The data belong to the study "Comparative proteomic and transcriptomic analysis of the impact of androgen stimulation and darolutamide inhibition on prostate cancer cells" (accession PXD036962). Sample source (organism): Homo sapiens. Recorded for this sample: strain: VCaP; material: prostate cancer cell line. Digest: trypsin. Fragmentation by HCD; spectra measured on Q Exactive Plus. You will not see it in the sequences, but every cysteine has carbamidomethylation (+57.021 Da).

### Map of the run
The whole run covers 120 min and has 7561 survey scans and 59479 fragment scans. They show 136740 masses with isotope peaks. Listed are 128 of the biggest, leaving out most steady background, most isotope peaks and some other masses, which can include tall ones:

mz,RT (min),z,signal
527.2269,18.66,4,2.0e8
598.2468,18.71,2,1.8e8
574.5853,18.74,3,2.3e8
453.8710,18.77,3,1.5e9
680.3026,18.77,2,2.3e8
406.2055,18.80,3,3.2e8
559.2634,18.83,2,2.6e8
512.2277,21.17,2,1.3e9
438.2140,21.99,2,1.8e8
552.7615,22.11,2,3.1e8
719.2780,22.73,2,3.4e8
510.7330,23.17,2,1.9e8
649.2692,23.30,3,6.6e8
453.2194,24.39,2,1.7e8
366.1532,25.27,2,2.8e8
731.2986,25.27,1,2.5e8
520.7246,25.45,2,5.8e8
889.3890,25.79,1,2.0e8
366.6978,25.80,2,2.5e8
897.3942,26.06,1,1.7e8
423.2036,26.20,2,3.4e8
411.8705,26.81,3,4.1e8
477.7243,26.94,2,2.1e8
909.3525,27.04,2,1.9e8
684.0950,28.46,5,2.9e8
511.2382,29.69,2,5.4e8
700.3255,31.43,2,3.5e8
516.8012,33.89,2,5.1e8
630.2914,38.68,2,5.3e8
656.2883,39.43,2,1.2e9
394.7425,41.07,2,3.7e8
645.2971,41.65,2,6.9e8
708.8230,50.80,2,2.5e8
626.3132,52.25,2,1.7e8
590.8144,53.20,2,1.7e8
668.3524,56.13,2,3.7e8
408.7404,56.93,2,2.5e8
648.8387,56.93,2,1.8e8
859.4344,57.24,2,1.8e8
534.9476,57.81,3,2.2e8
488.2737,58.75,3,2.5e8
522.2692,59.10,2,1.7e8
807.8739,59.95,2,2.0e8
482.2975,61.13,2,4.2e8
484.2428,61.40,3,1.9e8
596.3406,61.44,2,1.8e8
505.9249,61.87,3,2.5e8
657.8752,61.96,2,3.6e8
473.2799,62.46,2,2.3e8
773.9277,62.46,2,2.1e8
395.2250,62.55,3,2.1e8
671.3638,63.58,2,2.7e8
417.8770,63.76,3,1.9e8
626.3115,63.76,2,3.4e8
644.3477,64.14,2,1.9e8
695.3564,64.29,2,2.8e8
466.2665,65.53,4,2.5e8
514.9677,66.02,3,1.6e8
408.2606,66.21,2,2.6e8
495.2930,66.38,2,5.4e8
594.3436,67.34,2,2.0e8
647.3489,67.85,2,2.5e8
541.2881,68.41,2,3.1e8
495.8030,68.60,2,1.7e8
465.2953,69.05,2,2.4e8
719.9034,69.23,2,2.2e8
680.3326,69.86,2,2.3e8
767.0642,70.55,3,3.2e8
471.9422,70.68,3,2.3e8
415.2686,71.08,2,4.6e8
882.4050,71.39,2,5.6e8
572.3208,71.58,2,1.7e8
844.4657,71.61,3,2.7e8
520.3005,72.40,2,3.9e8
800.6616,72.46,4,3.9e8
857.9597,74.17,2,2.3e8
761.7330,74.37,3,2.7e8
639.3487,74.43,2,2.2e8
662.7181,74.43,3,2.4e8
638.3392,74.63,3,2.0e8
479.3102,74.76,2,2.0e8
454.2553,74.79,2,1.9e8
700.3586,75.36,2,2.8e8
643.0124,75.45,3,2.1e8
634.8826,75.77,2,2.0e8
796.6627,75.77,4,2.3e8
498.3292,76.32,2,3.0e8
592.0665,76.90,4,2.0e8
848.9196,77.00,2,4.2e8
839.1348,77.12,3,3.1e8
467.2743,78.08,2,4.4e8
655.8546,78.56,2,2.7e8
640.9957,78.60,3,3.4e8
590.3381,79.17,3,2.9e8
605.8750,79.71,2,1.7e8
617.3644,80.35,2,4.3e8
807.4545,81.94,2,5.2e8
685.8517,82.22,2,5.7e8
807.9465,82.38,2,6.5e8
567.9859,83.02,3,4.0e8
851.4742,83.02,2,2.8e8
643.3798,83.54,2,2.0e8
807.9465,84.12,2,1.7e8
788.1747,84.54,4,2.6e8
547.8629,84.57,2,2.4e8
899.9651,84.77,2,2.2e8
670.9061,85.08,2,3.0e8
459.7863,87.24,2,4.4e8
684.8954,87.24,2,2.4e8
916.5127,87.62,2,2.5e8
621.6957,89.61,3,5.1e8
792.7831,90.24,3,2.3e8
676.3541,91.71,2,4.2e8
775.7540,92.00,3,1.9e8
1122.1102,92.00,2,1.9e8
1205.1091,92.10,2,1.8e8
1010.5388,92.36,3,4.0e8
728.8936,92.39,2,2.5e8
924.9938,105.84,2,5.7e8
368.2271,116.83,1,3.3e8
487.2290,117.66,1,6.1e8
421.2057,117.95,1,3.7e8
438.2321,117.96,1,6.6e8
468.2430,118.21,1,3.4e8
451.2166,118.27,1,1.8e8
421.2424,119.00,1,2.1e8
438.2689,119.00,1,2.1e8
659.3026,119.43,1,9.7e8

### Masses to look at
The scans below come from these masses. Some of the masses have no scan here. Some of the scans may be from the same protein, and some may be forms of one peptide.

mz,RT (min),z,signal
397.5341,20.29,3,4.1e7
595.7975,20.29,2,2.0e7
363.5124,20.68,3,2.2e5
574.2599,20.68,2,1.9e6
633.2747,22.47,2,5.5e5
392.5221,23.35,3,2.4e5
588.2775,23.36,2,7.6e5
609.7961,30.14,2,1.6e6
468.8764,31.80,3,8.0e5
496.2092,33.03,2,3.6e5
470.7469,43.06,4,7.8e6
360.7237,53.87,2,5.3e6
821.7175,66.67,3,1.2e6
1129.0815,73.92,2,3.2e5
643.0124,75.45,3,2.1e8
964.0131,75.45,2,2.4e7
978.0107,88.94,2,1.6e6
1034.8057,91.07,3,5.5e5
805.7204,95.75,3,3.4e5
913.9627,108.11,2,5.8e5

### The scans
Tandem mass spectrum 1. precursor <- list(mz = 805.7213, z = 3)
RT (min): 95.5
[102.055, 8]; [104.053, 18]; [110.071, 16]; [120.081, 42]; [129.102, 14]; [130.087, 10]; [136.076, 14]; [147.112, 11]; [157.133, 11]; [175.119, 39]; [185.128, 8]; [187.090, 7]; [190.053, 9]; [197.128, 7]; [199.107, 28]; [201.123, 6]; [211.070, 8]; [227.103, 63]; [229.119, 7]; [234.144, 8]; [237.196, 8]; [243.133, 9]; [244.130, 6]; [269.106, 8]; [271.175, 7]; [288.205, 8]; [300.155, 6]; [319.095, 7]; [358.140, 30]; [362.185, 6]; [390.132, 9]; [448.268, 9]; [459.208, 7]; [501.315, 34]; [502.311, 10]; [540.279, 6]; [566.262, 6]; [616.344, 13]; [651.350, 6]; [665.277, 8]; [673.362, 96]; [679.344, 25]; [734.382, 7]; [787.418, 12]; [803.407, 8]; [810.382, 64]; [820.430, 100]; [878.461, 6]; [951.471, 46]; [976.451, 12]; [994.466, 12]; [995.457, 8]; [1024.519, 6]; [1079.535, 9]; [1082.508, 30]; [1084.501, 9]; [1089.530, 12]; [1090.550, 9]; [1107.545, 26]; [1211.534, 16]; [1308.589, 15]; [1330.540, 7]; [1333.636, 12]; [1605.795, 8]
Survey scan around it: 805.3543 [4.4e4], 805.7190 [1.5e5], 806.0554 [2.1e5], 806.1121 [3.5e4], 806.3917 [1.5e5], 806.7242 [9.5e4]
Peptide call: LADELHMPSLPEMMFGDNVLR
Match confidence: 0.99
Fragment matches: 102.06: E immonium; 104.05: M immonium; 110.07: H immonium; 120.08: F immonium; 157.13: a2; 175.12: y1; 185.13: b2; 199.11: internal-PE-28; 201.12: internal-SL; 227.10: internal-PE; 243.13: internal-EL; 269.11: internal-HM; 271.18: y2-17; 288.21: y2; 300.16: b3; 358.14: internal-PEM; 501.32: y4; 616.34: y5; 651.35: a6; 673.36: y6; 679.34: b6; 803.41: y14^2+; 810.38: b7; 820.43: y7; 951.47: y8; 976.45: b9-18; 994.47: b9; 1082.51: y9; 1089.53: b10-18; 1107.55: b10; 1211.53: y10; 1308.59: y11; 1333.64: b12; 1605.80: y14

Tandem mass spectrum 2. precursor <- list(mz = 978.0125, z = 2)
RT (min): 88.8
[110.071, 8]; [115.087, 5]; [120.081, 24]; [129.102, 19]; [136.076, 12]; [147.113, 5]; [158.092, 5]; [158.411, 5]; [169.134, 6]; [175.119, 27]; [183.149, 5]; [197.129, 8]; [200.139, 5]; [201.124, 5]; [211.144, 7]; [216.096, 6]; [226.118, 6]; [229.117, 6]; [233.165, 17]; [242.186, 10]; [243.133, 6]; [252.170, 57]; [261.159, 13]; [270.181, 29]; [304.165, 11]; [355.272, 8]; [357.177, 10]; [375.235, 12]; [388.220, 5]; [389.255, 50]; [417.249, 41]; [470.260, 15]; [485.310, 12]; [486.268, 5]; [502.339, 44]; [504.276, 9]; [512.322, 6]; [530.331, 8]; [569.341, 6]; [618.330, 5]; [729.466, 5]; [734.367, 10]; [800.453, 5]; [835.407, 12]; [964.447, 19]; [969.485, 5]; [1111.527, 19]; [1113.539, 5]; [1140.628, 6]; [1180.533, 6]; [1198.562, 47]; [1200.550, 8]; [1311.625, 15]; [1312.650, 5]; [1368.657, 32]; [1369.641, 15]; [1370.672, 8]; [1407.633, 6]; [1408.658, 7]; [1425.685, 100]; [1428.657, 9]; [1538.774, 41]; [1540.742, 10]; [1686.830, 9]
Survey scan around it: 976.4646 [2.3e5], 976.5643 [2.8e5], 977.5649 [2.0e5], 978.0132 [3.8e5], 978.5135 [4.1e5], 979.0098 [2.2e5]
Peptide call: [+27.9949]-KLFIGGLSFETTEESLR
Match confidence: 0.70
Other candidates: K[+27.9949]LFIGGLSFETTEESLR - 0.15
Too few site-determining ions to place the modification firmly.
Fragment matches (first sequence): 120.08: F immonium; 129.10: a1; 158.09: y1-17; 175.12: y1; 201.12: internal-LS; 233.17: internal-LF-28; 242.19: a2; 252.17: b2-18; 261.16: internal-LF; 270.18: b2; 375.24: y3; 389.26: a3; 417.25: b3; 486.27: y4-18; 502.34: a4; 504.28: y4; 512.32: b4-18; 530.33: b4; 569.34: b5-18; 734.37: y6; 835.41: y7; 964.45: y8; 969.49: precursor-17^2+; 1111.53: y9; 1180.53: y10-18; 1198.56: y10; 1311.63: y11; 1368.66: y12; 1408.66: y13-17; 1425.69: y13; 1538.77: y14

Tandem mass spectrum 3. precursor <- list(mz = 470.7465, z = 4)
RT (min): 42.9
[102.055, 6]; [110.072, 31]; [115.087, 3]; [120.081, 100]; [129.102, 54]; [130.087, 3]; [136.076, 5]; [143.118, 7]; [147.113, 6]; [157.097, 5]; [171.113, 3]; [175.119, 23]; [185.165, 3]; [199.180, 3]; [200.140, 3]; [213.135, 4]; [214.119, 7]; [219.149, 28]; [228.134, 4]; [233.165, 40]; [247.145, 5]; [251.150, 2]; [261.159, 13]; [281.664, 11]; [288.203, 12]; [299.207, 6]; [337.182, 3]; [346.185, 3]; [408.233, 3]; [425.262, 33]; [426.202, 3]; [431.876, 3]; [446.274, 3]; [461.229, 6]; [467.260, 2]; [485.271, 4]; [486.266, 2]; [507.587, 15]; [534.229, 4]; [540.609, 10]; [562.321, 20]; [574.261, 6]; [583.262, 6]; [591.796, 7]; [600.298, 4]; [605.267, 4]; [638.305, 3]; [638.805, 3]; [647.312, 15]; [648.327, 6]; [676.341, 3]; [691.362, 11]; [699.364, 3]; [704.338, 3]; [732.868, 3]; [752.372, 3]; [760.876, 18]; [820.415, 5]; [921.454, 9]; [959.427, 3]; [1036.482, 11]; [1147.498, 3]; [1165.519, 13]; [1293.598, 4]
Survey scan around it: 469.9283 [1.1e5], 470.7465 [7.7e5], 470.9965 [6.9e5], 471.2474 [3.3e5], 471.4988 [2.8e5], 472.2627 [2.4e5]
Peptide call: IFVGGIKEDTEEHHLR
Match confidence: 0.50
Other candidates: LFVGGIKEDTEEHHLR - 0.50
Mass alone cannot separate the I and L versions.
Fragment matches (first sequence): 102.06: E immonium; 110.07: H immonium; 120.08: F immonium; 129.10: internal-VG-28; 143.12: internal-GI-28; 157.10: internal-VG; 171.11: internal-GI; 175.12: y1; 213.14: y3^2+; 214.12: internal-VGG; 219.15: internal-FV-28; 228.13: internal-GGI; 233.17: a2; 247.15: internal-FV; 251.15: internal-HL; 261.16: b2; 281.66: y4^2+; 288.20: y2; 299.21: internal-GIK; 337.18: y5-18^2+; 346.19: y5^2+; 408.23: y3-17; 425.26: y3; 431.88: y10^3+; 461.23: y7^2+; 507.59: y13^3+; 540.61: y14^3+; 562.32: y4; 574.26: y9-18^2+; 583.26: y9^2+; 638.31: y10-18^2+; 638.81: y10-17^2+; 647.31: y10^2+; 691.36: y5; 760.88: y13^2+; 921.45: y7; 1036.48: y8; 1165.52: y9

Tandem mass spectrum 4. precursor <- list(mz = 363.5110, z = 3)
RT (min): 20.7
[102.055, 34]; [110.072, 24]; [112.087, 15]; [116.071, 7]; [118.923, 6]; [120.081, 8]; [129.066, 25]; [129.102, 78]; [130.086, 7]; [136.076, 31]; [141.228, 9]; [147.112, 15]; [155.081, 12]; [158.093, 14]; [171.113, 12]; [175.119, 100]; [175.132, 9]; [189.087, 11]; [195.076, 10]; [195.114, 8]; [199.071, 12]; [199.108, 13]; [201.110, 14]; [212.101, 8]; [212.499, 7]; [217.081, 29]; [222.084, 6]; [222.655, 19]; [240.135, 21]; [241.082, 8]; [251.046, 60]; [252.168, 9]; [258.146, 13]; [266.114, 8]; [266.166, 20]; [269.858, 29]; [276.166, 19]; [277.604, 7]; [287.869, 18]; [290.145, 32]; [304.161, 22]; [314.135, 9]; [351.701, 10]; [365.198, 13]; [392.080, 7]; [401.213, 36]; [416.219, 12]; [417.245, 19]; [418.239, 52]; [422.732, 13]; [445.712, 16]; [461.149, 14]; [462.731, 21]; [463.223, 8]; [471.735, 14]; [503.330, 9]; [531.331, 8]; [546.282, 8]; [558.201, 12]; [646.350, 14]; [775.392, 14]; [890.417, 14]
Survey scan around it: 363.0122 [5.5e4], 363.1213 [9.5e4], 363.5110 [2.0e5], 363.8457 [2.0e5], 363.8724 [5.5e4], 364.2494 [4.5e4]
Peptide call: PTDEDLKDR
Match confidence: 0.99
Fragment matches: 102.06: E immonium; 112.09: R-17 immonium; 158.09: y1-17; 171.11: a2; 175.12: y1; 199.11: b2; 201.11: y3-17^2+; 266.17: y4^2+; 290.15: y2; 314.14: b3; 401.21: y3-17; 418.24: y3; 445.71: y7^2+; 461.15: internal-TDED; 531.33: y4; 558.20: b5; 646.35: y5; 775.39: y6; 890.42: y7

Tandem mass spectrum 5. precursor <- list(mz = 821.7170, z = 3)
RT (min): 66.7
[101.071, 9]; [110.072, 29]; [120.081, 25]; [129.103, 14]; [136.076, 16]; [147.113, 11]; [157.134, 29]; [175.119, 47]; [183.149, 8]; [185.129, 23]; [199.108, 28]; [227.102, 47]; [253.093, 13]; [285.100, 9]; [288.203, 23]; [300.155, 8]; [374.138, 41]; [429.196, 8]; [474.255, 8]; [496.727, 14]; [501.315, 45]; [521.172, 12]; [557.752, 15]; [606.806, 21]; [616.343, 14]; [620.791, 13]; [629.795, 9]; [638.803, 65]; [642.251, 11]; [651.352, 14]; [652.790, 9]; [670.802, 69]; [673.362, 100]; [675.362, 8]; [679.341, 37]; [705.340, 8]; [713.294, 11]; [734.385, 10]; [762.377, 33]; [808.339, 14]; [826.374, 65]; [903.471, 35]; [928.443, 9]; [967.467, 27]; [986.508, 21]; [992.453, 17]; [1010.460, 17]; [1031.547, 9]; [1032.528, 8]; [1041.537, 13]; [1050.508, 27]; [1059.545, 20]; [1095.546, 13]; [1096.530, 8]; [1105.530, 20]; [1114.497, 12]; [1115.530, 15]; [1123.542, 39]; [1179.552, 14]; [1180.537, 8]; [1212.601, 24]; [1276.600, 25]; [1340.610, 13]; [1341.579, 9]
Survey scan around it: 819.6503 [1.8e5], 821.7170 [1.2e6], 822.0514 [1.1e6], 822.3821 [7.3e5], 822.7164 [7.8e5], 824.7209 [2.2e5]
Against scan 1, the neutral mass is about 47.99 Da heavier. Shared peaks include scan 1's b2, b3, b6, y1, y2, y4, y5 and y6.
Peptide call: LADELHM[+15.9949]PSLPEMM[+31.9898]FGDNVLR
Match confidence: 0.50
Other candidates: LADELHM[+15.9949]PSLPEM[+31.9898]MFGDNVLR - 0.40
Too few site-determining ions to place the modification firmly.
Fragment matches (first sequence): 110.07: H immonium; 120.08: F immonium; 157.13: a2; 175.12: y1; 185.13: b2; 199.11: internal-PE-28; 227.10: internal-PE; 285.10: internal-HM[+15.9949]; 288.20: y2; 300.16: b3; 429.20: b4; 496.73: b9-18^2+; 501.32: y4; 521.17: internal-PEMM[+31.9898]; 557.75: y9^2+; 616.34: y5; 670.80: y11^2+; 673.36: y6; 679.34: b6; 762.38: b7-64; 826.37: b7; 992.45: b9-18; 1010.46: b9; 1059.55: b10-64; 1095.55: a10; 1105.53: b10-18; 1114.50: y9; 1123.54: b10; 1340.61: y11

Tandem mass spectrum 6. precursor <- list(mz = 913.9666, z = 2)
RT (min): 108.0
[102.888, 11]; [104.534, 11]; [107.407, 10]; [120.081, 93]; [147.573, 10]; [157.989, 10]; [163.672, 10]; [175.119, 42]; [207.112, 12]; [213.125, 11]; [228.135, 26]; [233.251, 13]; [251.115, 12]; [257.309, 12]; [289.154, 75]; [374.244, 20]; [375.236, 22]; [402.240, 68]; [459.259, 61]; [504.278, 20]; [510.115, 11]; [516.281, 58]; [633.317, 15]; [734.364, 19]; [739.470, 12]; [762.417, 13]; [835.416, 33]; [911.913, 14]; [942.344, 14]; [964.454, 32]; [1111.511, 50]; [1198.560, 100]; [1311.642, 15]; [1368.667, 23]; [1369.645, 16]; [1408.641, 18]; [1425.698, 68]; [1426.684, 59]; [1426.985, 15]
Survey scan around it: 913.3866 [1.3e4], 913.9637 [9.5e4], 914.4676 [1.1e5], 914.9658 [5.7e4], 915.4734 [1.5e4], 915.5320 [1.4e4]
Peptide call: [+27.9949]-LFIGGLSFETTEESLR
Match confidence: 0.90
Fragment matches: 120.08: F immonium; 175.12: y1; 228.14: internal-IGG; 289.15: b2; 374.24: a3; 375.24: y3; 402.24: b3; 459.26: b4; 504.28: y4; 516.28: b5; 633.32: y5; 734.36: y6; 835.42: y7; 964.45: y8; 1111.51: y9; 1198.56: y10; 1311.64: y11; 1368.67: y12; 1408.64: y13-17; 1425.70: y13

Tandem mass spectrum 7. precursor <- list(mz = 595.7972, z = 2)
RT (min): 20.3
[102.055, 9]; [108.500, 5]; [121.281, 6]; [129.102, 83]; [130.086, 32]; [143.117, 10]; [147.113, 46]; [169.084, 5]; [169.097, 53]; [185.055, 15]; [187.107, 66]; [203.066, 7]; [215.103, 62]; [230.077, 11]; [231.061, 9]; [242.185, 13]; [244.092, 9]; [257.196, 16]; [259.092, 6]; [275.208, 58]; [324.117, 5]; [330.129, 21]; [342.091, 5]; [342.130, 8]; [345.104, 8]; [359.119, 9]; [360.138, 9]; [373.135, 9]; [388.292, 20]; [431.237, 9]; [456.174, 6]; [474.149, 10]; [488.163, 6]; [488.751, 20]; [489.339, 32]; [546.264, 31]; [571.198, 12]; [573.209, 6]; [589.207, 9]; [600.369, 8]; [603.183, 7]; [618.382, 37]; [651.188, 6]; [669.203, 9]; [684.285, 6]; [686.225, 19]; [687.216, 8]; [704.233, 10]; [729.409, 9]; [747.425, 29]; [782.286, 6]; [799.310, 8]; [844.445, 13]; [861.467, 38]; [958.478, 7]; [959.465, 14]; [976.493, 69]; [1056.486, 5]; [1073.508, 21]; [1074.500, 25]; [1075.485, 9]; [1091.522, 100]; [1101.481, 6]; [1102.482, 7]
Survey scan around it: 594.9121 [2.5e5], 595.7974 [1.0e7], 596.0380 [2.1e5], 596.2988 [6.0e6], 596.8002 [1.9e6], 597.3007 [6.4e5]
Peptide call: VDDNEETIKK
Match confidence: 0.99
Fragment matches: 102.06: E immonium; 129.10: y1-18; 130.09: y1-17; 147.11: y1; 187.11: a2; 203.07: internal-DD-28; 215.10: b2; 230.08: internal-DN; 231.06: internal-DD; 242.19: internal-IK; 244.09: internal-NE; 257.20: y2-18; 259.09: internal-EE; 275.21: y2; 330.13: b3; 342.13: internal-EET-18; 345.10: internal-DDN; 359.12: internal-DNE; 360.14: internal-EET; 373.14: internal-NEE; 388.29: y3; 431.24: y7^2+; 474.15: internal-DDNE; 488.16: internal-DNEE; 488.75: y8^2+; 489.34: y4; 546.26: y9^2+; 573.21: b5; 600.37: y5-18; 618.38: y5; 729.41: y6-18; 747.43: y6; 844.45: y7-17; 861.47: y7; 958.48: y8-18; 959.47: y8-17; 976.49: y8; 1073.51: y9-18; 1074.50: y9-17; 1091.52: y9

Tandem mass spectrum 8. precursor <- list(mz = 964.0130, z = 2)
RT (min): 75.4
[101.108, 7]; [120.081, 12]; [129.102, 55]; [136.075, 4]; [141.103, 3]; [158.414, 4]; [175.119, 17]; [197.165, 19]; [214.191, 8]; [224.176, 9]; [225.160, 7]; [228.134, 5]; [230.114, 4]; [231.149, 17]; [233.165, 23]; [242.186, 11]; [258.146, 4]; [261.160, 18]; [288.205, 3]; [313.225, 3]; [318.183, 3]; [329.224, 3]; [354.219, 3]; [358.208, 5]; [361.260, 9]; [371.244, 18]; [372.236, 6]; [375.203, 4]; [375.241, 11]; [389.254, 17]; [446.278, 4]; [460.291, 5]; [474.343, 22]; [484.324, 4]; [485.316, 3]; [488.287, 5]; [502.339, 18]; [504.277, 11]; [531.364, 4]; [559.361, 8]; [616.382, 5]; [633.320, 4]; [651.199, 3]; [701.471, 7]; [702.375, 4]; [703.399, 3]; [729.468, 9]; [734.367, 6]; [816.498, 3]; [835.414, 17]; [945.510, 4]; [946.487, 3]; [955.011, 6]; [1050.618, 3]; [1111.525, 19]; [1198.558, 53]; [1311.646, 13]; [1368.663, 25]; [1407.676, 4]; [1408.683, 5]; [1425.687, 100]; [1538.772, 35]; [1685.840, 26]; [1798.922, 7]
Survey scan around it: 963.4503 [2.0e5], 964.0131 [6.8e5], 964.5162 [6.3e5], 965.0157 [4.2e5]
Against scan 6, the neutral mass is about 100.09 Da heavier. Shared peaks include scan 6's y5, y6, y7, y9, y10, y11, y12 and y13. Moved by the same mass: that scan's b2 to 389.25 (b3 here), b3 to 502.34 (b4 here), b4 to 559.36 (b5 here), b5 to 616.38 (b6 here).
Peptide call: KLFIGGLSFETTEESLR
Match confidence: 0.99
Fragment matches: 101.11: a1; 120.08: F immonium; 175.12: y1; 214.19: a2; 224.18: b2-18; 225.16: b2-17; 228.13: internal-IGG; 233.17: internal-LF-28; 242.19: b2; 258.15: internal-GLS; 261.16: internal-LF; 288.21: y2; 318.18: internal-FIG; 358.21: y3-17; 361.26: a3; 371.24: b3-18; 375.20: internal-FIGG; 389.25: b3; 474.34: a4; 484.32: b4-18; 485.32: b4-17; 502.34: b4; 504.28: y4; 531.36: a5; 559.36: b5; 616.38: b6; 633.32: y5; 701.47: a7; 729.47: b7; 734.37: y6; 816.50: b8; 835.41: y7; 955.01: precursor-18^2+; 1111.53: y9; 1198.56: y10; 1311.65: y11; 1368.66: y12; 1407.68: y13-18; 1408.68: y13-18 isotope; 1425.69: y13; 1538.77: y14; 1685.84: y15; 1798.92: y16

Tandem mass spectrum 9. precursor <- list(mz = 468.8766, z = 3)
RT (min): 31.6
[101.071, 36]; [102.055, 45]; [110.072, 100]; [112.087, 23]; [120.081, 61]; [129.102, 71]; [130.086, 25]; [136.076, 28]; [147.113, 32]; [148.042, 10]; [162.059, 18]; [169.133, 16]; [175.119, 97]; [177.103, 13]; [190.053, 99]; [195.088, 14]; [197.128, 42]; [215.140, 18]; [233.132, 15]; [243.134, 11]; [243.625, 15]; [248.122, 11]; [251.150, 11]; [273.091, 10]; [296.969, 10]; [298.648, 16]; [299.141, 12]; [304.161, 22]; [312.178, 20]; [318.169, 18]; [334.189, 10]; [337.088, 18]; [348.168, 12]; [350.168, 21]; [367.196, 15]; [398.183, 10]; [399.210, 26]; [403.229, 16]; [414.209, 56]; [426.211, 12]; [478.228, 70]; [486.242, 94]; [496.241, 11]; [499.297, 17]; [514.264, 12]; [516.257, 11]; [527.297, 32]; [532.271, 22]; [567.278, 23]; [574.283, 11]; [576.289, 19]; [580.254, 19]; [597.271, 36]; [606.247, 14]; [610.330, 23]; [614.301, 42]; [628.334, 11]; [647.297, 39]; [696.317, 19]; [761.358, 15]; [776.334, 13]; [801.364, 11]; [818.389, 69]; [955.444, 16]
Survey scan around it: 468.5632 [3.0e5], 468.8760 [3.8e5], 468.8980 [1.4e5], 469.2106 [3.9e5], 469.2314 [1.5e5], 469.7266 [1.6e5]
Peptide call: [+42.0106]-M[+15.9949]M[+15.9949]IHGFQSSHR
Match confidence: 0.99
Fragment matches: 101.07: Q immonium; 110.07: H immonium; 112.09: R-17 immonium; 120.08: F immonium; 162.06: a1; 175.12: y1; 190.05: b1; 195.09: internal-HG; 243.63: y4^2+; 251.15: internal-IH; 273.09: b2-64; 298.65: y5-18^2+; 299.14: y5-17^2+; 312.18: y2; 337.09: b2; 398.18: internal-M[+15.9949]IH; 399.21: y3; 478.23: y8^2+; 486.24: y4; 580.25: b5-64; 597.27: y5-17; 614.30: y5; 801.36: y7-17; 818.39: y7; 955.44: y8
Apparently also in the isolation window: RAGELTEDEVER/3 at m/z 468.56, with 304.16: y2; 403.23: y3; 414.21: b4; 527.30: b5; 532.27: y4; 647.30: y5

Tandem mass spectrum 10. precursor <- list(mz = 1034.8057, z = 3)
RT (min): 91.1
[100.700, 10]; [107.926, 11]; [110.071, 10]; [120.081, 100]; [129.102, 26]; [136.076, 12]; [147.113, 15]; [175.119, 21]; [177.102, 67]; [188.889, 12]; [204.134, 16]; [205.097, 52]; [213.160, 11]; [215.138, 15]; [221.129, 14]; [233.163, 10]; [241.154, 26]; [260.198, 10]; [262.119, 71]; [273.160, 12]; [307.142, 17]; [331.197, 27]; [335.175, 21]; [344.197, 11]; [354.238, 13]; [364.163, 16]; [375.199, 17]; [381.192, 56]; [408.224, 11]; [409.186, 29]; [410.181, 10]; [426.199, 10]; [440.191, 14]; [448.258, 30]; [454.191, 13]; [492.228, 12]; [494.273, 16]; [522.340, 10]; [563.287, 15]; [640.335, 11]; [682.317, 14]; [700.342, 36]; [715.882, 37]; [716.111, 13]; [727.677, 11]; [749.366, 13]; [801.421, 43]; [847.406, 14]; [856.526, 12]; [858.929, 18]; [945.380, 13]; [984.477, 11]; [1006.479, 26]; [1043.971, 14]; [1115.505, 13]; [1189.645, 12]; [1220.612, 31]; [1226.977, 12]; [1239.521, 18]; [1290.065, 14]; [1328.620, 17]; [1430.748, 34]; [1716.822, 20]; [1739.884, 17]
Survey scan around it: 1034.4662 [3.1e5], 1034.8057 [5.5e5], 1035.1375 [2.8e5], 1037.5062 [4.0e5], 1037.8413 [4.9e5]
Peptide call: unknown

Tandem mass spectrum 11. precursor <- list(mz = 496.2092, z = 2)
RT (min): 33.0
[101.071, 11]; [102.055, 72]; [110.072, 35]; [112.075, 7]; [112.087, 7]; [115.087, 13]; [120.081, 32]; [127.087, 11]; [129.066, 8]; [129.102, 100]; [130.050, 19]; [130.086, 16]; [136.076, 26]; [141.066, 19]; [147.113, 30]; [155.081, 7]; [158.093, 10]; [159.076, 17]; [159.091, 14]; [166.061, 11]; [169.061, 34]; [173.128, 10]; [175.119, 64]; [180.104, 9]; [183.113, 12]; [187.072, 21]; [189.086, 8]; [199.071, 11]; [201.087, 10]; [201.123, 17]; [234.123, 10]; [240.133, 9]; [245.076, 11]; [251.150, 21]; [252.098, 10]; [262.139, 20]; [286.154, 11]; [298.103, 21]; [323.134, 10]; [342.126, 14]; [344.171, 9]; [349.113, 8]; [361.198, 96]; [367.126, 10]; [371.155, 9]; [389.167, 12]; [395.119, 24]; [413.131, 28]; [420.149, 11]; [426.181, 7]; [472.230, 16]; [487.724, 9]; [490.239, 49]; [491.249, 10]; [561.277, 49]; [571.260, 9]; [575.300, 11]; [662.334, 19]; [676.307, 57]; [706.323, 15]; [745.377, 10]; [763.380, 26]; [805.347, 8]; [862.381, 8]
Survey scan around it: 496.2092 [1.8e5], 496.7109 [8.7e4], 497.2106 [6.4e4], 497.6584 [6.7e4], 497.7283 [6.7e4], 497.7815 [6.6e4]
Peptide call: EGEDAEWR
Match confidence: 0.99
Fragment matches: 102.06: a1; 112.09: R-17 immonium; 158.09: y1-17; 159.08: a2; 159.09: W immonium; 169.06: b2-18; 175.12: y1; 187.07: b2; 201.09: internal-AE; 245.08: internal-ED; 298.10: b3-18; 344.17: y2-17; 361.20: y2; 413.13: b4-18; 472.23: y3-18; 490.24: y3; 561.28: y4; 676.31: y5; 805.35: y6

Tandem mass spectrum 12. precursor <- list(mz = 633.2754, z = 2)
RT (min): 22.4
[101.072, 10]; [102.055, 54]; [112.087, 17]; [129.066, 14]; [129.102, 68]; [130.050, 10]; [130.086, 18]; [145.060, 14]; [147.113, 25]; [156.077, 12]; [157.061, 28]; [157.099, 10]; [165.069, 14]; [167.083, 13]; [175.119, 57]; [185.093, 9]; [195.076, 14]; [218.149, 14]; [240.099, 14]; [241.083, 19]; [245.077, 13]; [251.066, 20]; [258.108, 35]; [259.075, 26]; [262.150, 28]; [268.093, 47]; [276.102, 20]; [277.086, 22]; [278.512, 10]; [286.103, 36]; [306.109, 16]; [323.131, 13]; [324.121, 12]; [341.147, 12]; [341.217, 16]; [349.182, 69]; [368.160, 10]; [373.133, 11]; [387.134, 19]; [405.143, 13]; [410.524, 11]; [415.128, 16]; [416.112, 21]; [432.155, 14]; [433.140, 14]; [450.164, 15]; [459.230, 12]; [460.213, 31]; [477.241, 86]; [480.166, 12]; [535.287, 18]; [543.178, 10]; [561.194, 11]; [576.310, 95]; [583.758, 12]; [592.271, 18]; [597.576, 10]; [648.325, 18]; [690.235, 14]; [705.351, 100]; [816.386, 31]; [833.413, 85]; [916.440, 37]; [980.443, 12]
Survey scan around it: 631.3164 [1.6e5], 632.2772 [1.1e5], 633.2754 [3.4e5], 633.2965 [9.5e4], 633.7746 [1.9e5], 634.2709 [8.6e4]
Peptide call: [+27.9949]-QEM[+15.9949]QEVQSSR
Match confidence: 0.85
Fragment matches: 101.07: Q immonium; 102.06: E immonium; 112.09: R-17 immonium; 129.07: a1; 157.06: b1; 175.12: y1; 258.11: a2; 259.08: internal-EM[+15.9949]-18; 262.15: y2; 268.09: b2-18; 276.10: internal-M[+15.9949]Q; 277.09: internal-EM[+15.9949]; 286.10: b2; 349.18: y3; 405.14: a3; 415.13: b3-18; 416.11: b3-17; 433.14: b3; 459.23: y4-18; 460.21: y4-17; 477.24: y4; 543.18: b4-18; 561.19: b4; 576.31: y5; 690.24: b5; 705.35: y6; 816.39: y7-17; 833.41: y7; 980.44: y8

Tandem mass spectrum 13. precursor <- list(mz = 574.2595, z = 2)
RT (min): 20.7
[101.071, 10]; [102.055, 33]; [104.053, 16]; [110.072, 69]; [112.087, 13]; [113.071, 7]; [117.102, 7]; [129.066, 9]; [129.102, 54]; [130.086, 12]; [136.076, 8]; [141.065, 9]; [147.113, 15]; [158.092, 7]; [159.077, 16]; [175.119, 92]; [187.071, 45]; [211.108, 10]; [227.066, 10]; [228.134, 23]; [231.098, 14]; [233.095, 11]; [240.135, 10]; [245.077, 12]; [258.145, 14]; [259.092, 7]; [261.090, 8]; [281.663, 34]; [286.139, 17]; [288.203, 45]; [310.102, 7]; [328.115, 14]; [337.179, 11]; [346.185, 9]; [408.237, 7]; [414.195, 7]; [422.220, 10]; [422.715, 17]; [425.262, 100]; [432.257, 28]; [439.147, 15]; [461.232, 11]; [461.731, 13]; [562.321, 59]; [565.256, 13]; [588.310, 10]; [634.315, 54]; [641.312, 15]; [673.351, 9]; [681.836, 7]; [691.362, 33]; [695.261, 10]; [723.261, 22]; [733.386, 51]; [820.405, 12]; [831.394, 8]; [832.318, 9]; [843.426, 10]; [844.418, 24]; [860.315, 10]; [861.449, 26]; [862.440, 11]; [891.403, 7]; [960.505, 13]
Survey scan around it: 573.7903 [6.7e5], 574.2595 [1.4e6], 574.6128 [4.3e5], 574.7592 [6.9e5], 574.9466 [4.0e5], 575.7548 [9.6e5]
Peptide call: ED[-18.0106]TEEHHLR
Match confidence: 0.65
Other candidates: E[-18.0106]DTEEHHLR - 0.15; EDT[-18.0106]EEHHLR - 0.10
Too few site-determining ions to place the modification firmly.
Fragment matches (first sequence): 102.06: a1; 110.07: H immonium; 112.09: R-17 immonium; 158.09: y1-17; 175.12: y1; 227.07: b2; 231.10: internal-TE; 259.09: internal-EE; 281.66: y4^2+; 288.20: y2; 310.10: b3-18; 328.12: b3; 337.18: y5-18^2+; 346.19: y5^2+; 408.24: y3-17; 425.26: y3; 439.15: b4-18; 461.23: y7^2+; 562.32: y4; 565.26: precursor-18^2+; 673.35: y5-18; 691.36: y5; 695.26: a6; 723.26: b6; 820.41: y6; 832.32: a7; 860.32: b7

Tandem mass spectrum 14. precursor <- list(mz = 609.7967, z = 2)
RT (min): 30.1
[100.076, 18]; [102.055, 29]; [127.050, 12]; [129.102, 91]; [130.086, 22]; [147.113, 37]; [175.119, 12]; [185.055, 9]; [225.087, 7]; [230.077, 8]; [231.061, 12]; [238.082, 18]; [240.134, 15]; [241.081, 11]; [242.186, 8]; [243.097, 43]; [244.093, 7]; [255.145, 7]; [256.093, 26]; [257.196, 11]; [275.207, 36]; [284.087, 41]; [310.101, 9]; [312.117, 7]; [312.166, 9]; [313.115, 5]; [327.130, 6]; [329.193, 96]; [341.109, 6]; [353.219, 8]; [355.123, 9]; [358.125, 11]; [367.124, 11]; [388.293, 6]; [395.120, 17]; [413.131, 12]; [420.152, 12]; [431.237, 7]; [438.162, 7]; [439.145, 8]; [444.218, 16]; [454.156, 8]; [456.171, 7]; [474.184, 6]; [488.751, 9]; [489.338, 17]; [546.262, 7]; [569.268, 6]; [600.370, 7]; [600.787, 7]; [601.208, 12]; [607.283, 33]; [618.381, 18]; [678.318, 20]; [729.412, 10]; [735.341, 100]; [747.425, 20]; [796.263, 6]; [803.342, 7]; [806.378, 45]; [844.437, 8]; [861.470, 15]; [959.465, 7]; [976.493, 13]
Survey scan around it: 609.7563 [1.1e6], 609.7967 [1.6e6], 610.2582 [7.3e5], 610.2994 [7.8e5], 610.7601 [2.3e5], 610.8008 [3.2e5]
Relative to scan 7, the neutral mass is about 28.00 Da heavier. Shared peaks include scan 7's y4, y5, y6, y7, y7^2+, y8, y8^2+ and y9^2+. Moved by the same mass: that scan's b2 to 243.10, b3 to 358.13, b5 to 601.21.
Peptide call: [+27.9949]-VDDNEETIKK
Match confidence: 0.90
Fragment matches: 100.08: a1; 102.06: E immonium; 129.10: y1-18; 130.09: y1-17; 147.11: y1; 225.09: b2-18; 243.10: b2; 257.20: y2-18; 275.21: y2; 358.13: b3; 388.29: y3; 431.24: y7^2+; 454.16: b4-18; 474.18: internal-NEET; 488.75: y8^2+; 489.34: y4; 546.26: y9^2+; 600.37: y5-18; 600.79: precursor-18^2+; 601.21: b5; 618.38: y5; 729.41: y6-18; 747.43: y6; 844.44: y7-17; 861.47: y7; 959.47: y8-17; 976.49: y8

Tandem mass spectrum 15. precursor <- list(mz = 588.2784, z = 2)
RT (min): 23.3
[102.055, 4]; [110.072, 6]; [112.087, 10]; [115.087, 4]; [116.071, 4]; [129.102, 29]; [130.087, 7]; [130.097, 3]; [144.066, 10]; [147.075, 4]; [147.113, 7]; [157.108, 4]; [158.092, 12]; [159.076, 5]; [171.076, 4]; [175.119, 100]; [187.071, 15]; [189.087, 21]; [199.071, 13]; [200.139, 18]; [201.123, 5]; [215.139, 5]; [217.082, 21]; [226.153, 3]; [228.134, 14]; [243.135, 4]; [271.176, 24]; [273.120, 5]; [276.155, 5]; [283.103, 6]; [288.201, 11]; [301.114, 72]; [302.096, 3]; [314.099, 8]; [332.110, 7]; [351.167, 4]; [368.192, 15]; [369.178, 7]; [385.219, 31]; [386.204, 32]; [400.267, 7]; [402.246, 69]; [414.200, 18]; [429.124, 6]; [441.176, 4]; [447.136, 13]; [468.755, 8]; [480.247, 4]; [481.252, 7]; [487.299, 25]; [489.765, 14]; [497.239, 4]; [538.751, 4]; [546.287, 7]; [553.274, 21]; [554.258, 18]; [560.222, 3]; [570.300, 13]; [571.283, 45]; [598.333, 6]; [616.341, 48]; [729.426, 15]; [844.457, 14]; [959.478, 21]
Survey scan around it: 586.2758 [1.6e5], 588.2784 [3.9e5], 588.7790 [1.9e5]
Peptide call: DTDDIESPKR
Match confidence: 0.99
Fragment matches: 102.06: E immonium; 112.09: R-17 immonium; 157.11: y1-18; 158.09: y1-17; 175.12: y1; 189.09: a2; 199.07: b2-18; 217.08: b2; 314.10: b3-18; 332.11: b3; 400.27: y3; 429.12: b4-18; 447.14: b4; 480.25: y8^2+; 487.30: y4; 560.22: b5; 598.33: y5-18; 616.34: y5; 729.43: y6; 844.46: y7; 959.48: y8

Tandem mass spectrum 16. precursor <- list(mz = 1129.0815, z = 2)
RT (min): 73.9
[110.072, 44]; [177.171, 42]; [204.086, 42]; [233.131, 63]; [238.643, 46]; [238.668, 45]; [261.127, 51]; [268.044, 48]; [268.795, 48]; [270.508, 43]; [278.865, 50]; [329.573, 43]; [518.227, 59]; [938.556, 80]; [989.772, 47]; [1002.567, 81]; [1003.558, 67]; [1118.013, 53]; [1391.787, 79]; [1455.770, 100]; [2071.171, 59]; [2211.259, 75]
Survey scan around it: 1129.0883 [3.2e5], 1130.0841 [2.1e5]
Peptide call: M[+15.9949]LGEALGNPQEVGPLLNTM[+15.9949]IK
Match confidence: 0.60
Fragment matches: 233.13: a2; 261.13: b2; 518.23: b5; 1002.57: y9; 1391.79: y13-64; 1455.77: y13

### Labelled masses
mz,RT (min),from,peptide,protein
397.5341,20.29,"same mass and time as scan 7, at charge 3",VDDNEETIKK,AK1
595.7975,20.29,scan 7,VDDNEETIKK,AK1
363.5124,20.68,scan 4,PTDEDLKDR,HNRNPUL1
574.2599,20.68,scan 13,ED[-18.0106]TEEHHLR (site uncertain),HNRNPA2B1 (or a close relative)
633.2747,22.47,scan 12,[+27.9949]-QEM[+15.9949]QEVQSSR,HNRNPA2B1
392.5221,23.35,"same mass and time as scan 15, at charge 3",DTDDIESPKR,LIMCH1
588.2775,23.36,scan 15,DTDDIESPKR,LIMCH1
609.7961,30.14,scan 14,[+27.9949]-VDDNEETIKK,AK1
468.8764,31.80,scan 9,[+42.0106]-M[+15.9949]M[+15.9949]IHGFQSSHR,TIPRL
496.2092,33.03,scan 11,EGEDAEWR,SLC4A10
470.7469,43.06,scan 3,IFVGGIKEDTEEHHLR (I or L uncertain),HNRNPA2B1 (or a close relative)
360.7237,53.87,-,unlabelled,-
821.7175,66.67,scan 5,LADELHM[+15.9949]PSLPEMM[+31.9898]FGDNVLR (site uncertain),TIPRL
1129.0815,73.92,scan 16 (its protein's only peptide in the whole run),M[+15.9949]LGEALGNPQEVGPLLNTM[+15.9949]IK (uncertain),"HIF1AN, if the peptide is right (rests on one peptide)"
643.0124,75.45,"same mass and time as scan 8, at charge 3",KLFIGGLSFETTEESLR,HNRNPA2B1
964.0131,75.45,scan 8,KLFIGGLSFETTEESLR,HNRNPA2B1
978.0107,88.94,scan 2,[+27.9949]-KLFIGGLSFETTEESLR (site uncertain),HNRNPA2B1
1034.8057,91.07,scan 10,unlabelled,-
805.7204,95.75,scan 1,LADELHMPSLPEMMFGDNVLR,TIPRL
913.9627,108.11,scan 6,[+27.9949]-LFIGGLSFETTEESLR,HNRNPA2B1

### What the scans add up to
- Scans 1, 5 and 9: 2 peptides of TIP41-like protein (TIPRL, O75663). These scans cover residues 1-11 and 36-56 of its 272 residues.
- Scans 2, 3, 6, 8, 12 and 13: 5 peptides of Heterogeneous nuclear ribonucleoproteins A2/B1 (HNRNPA2B1, P22626). These scans cover residues 22-38, 114-129 and 191-200 of its 353 residues. 2 of the peptides could also come from a close relative.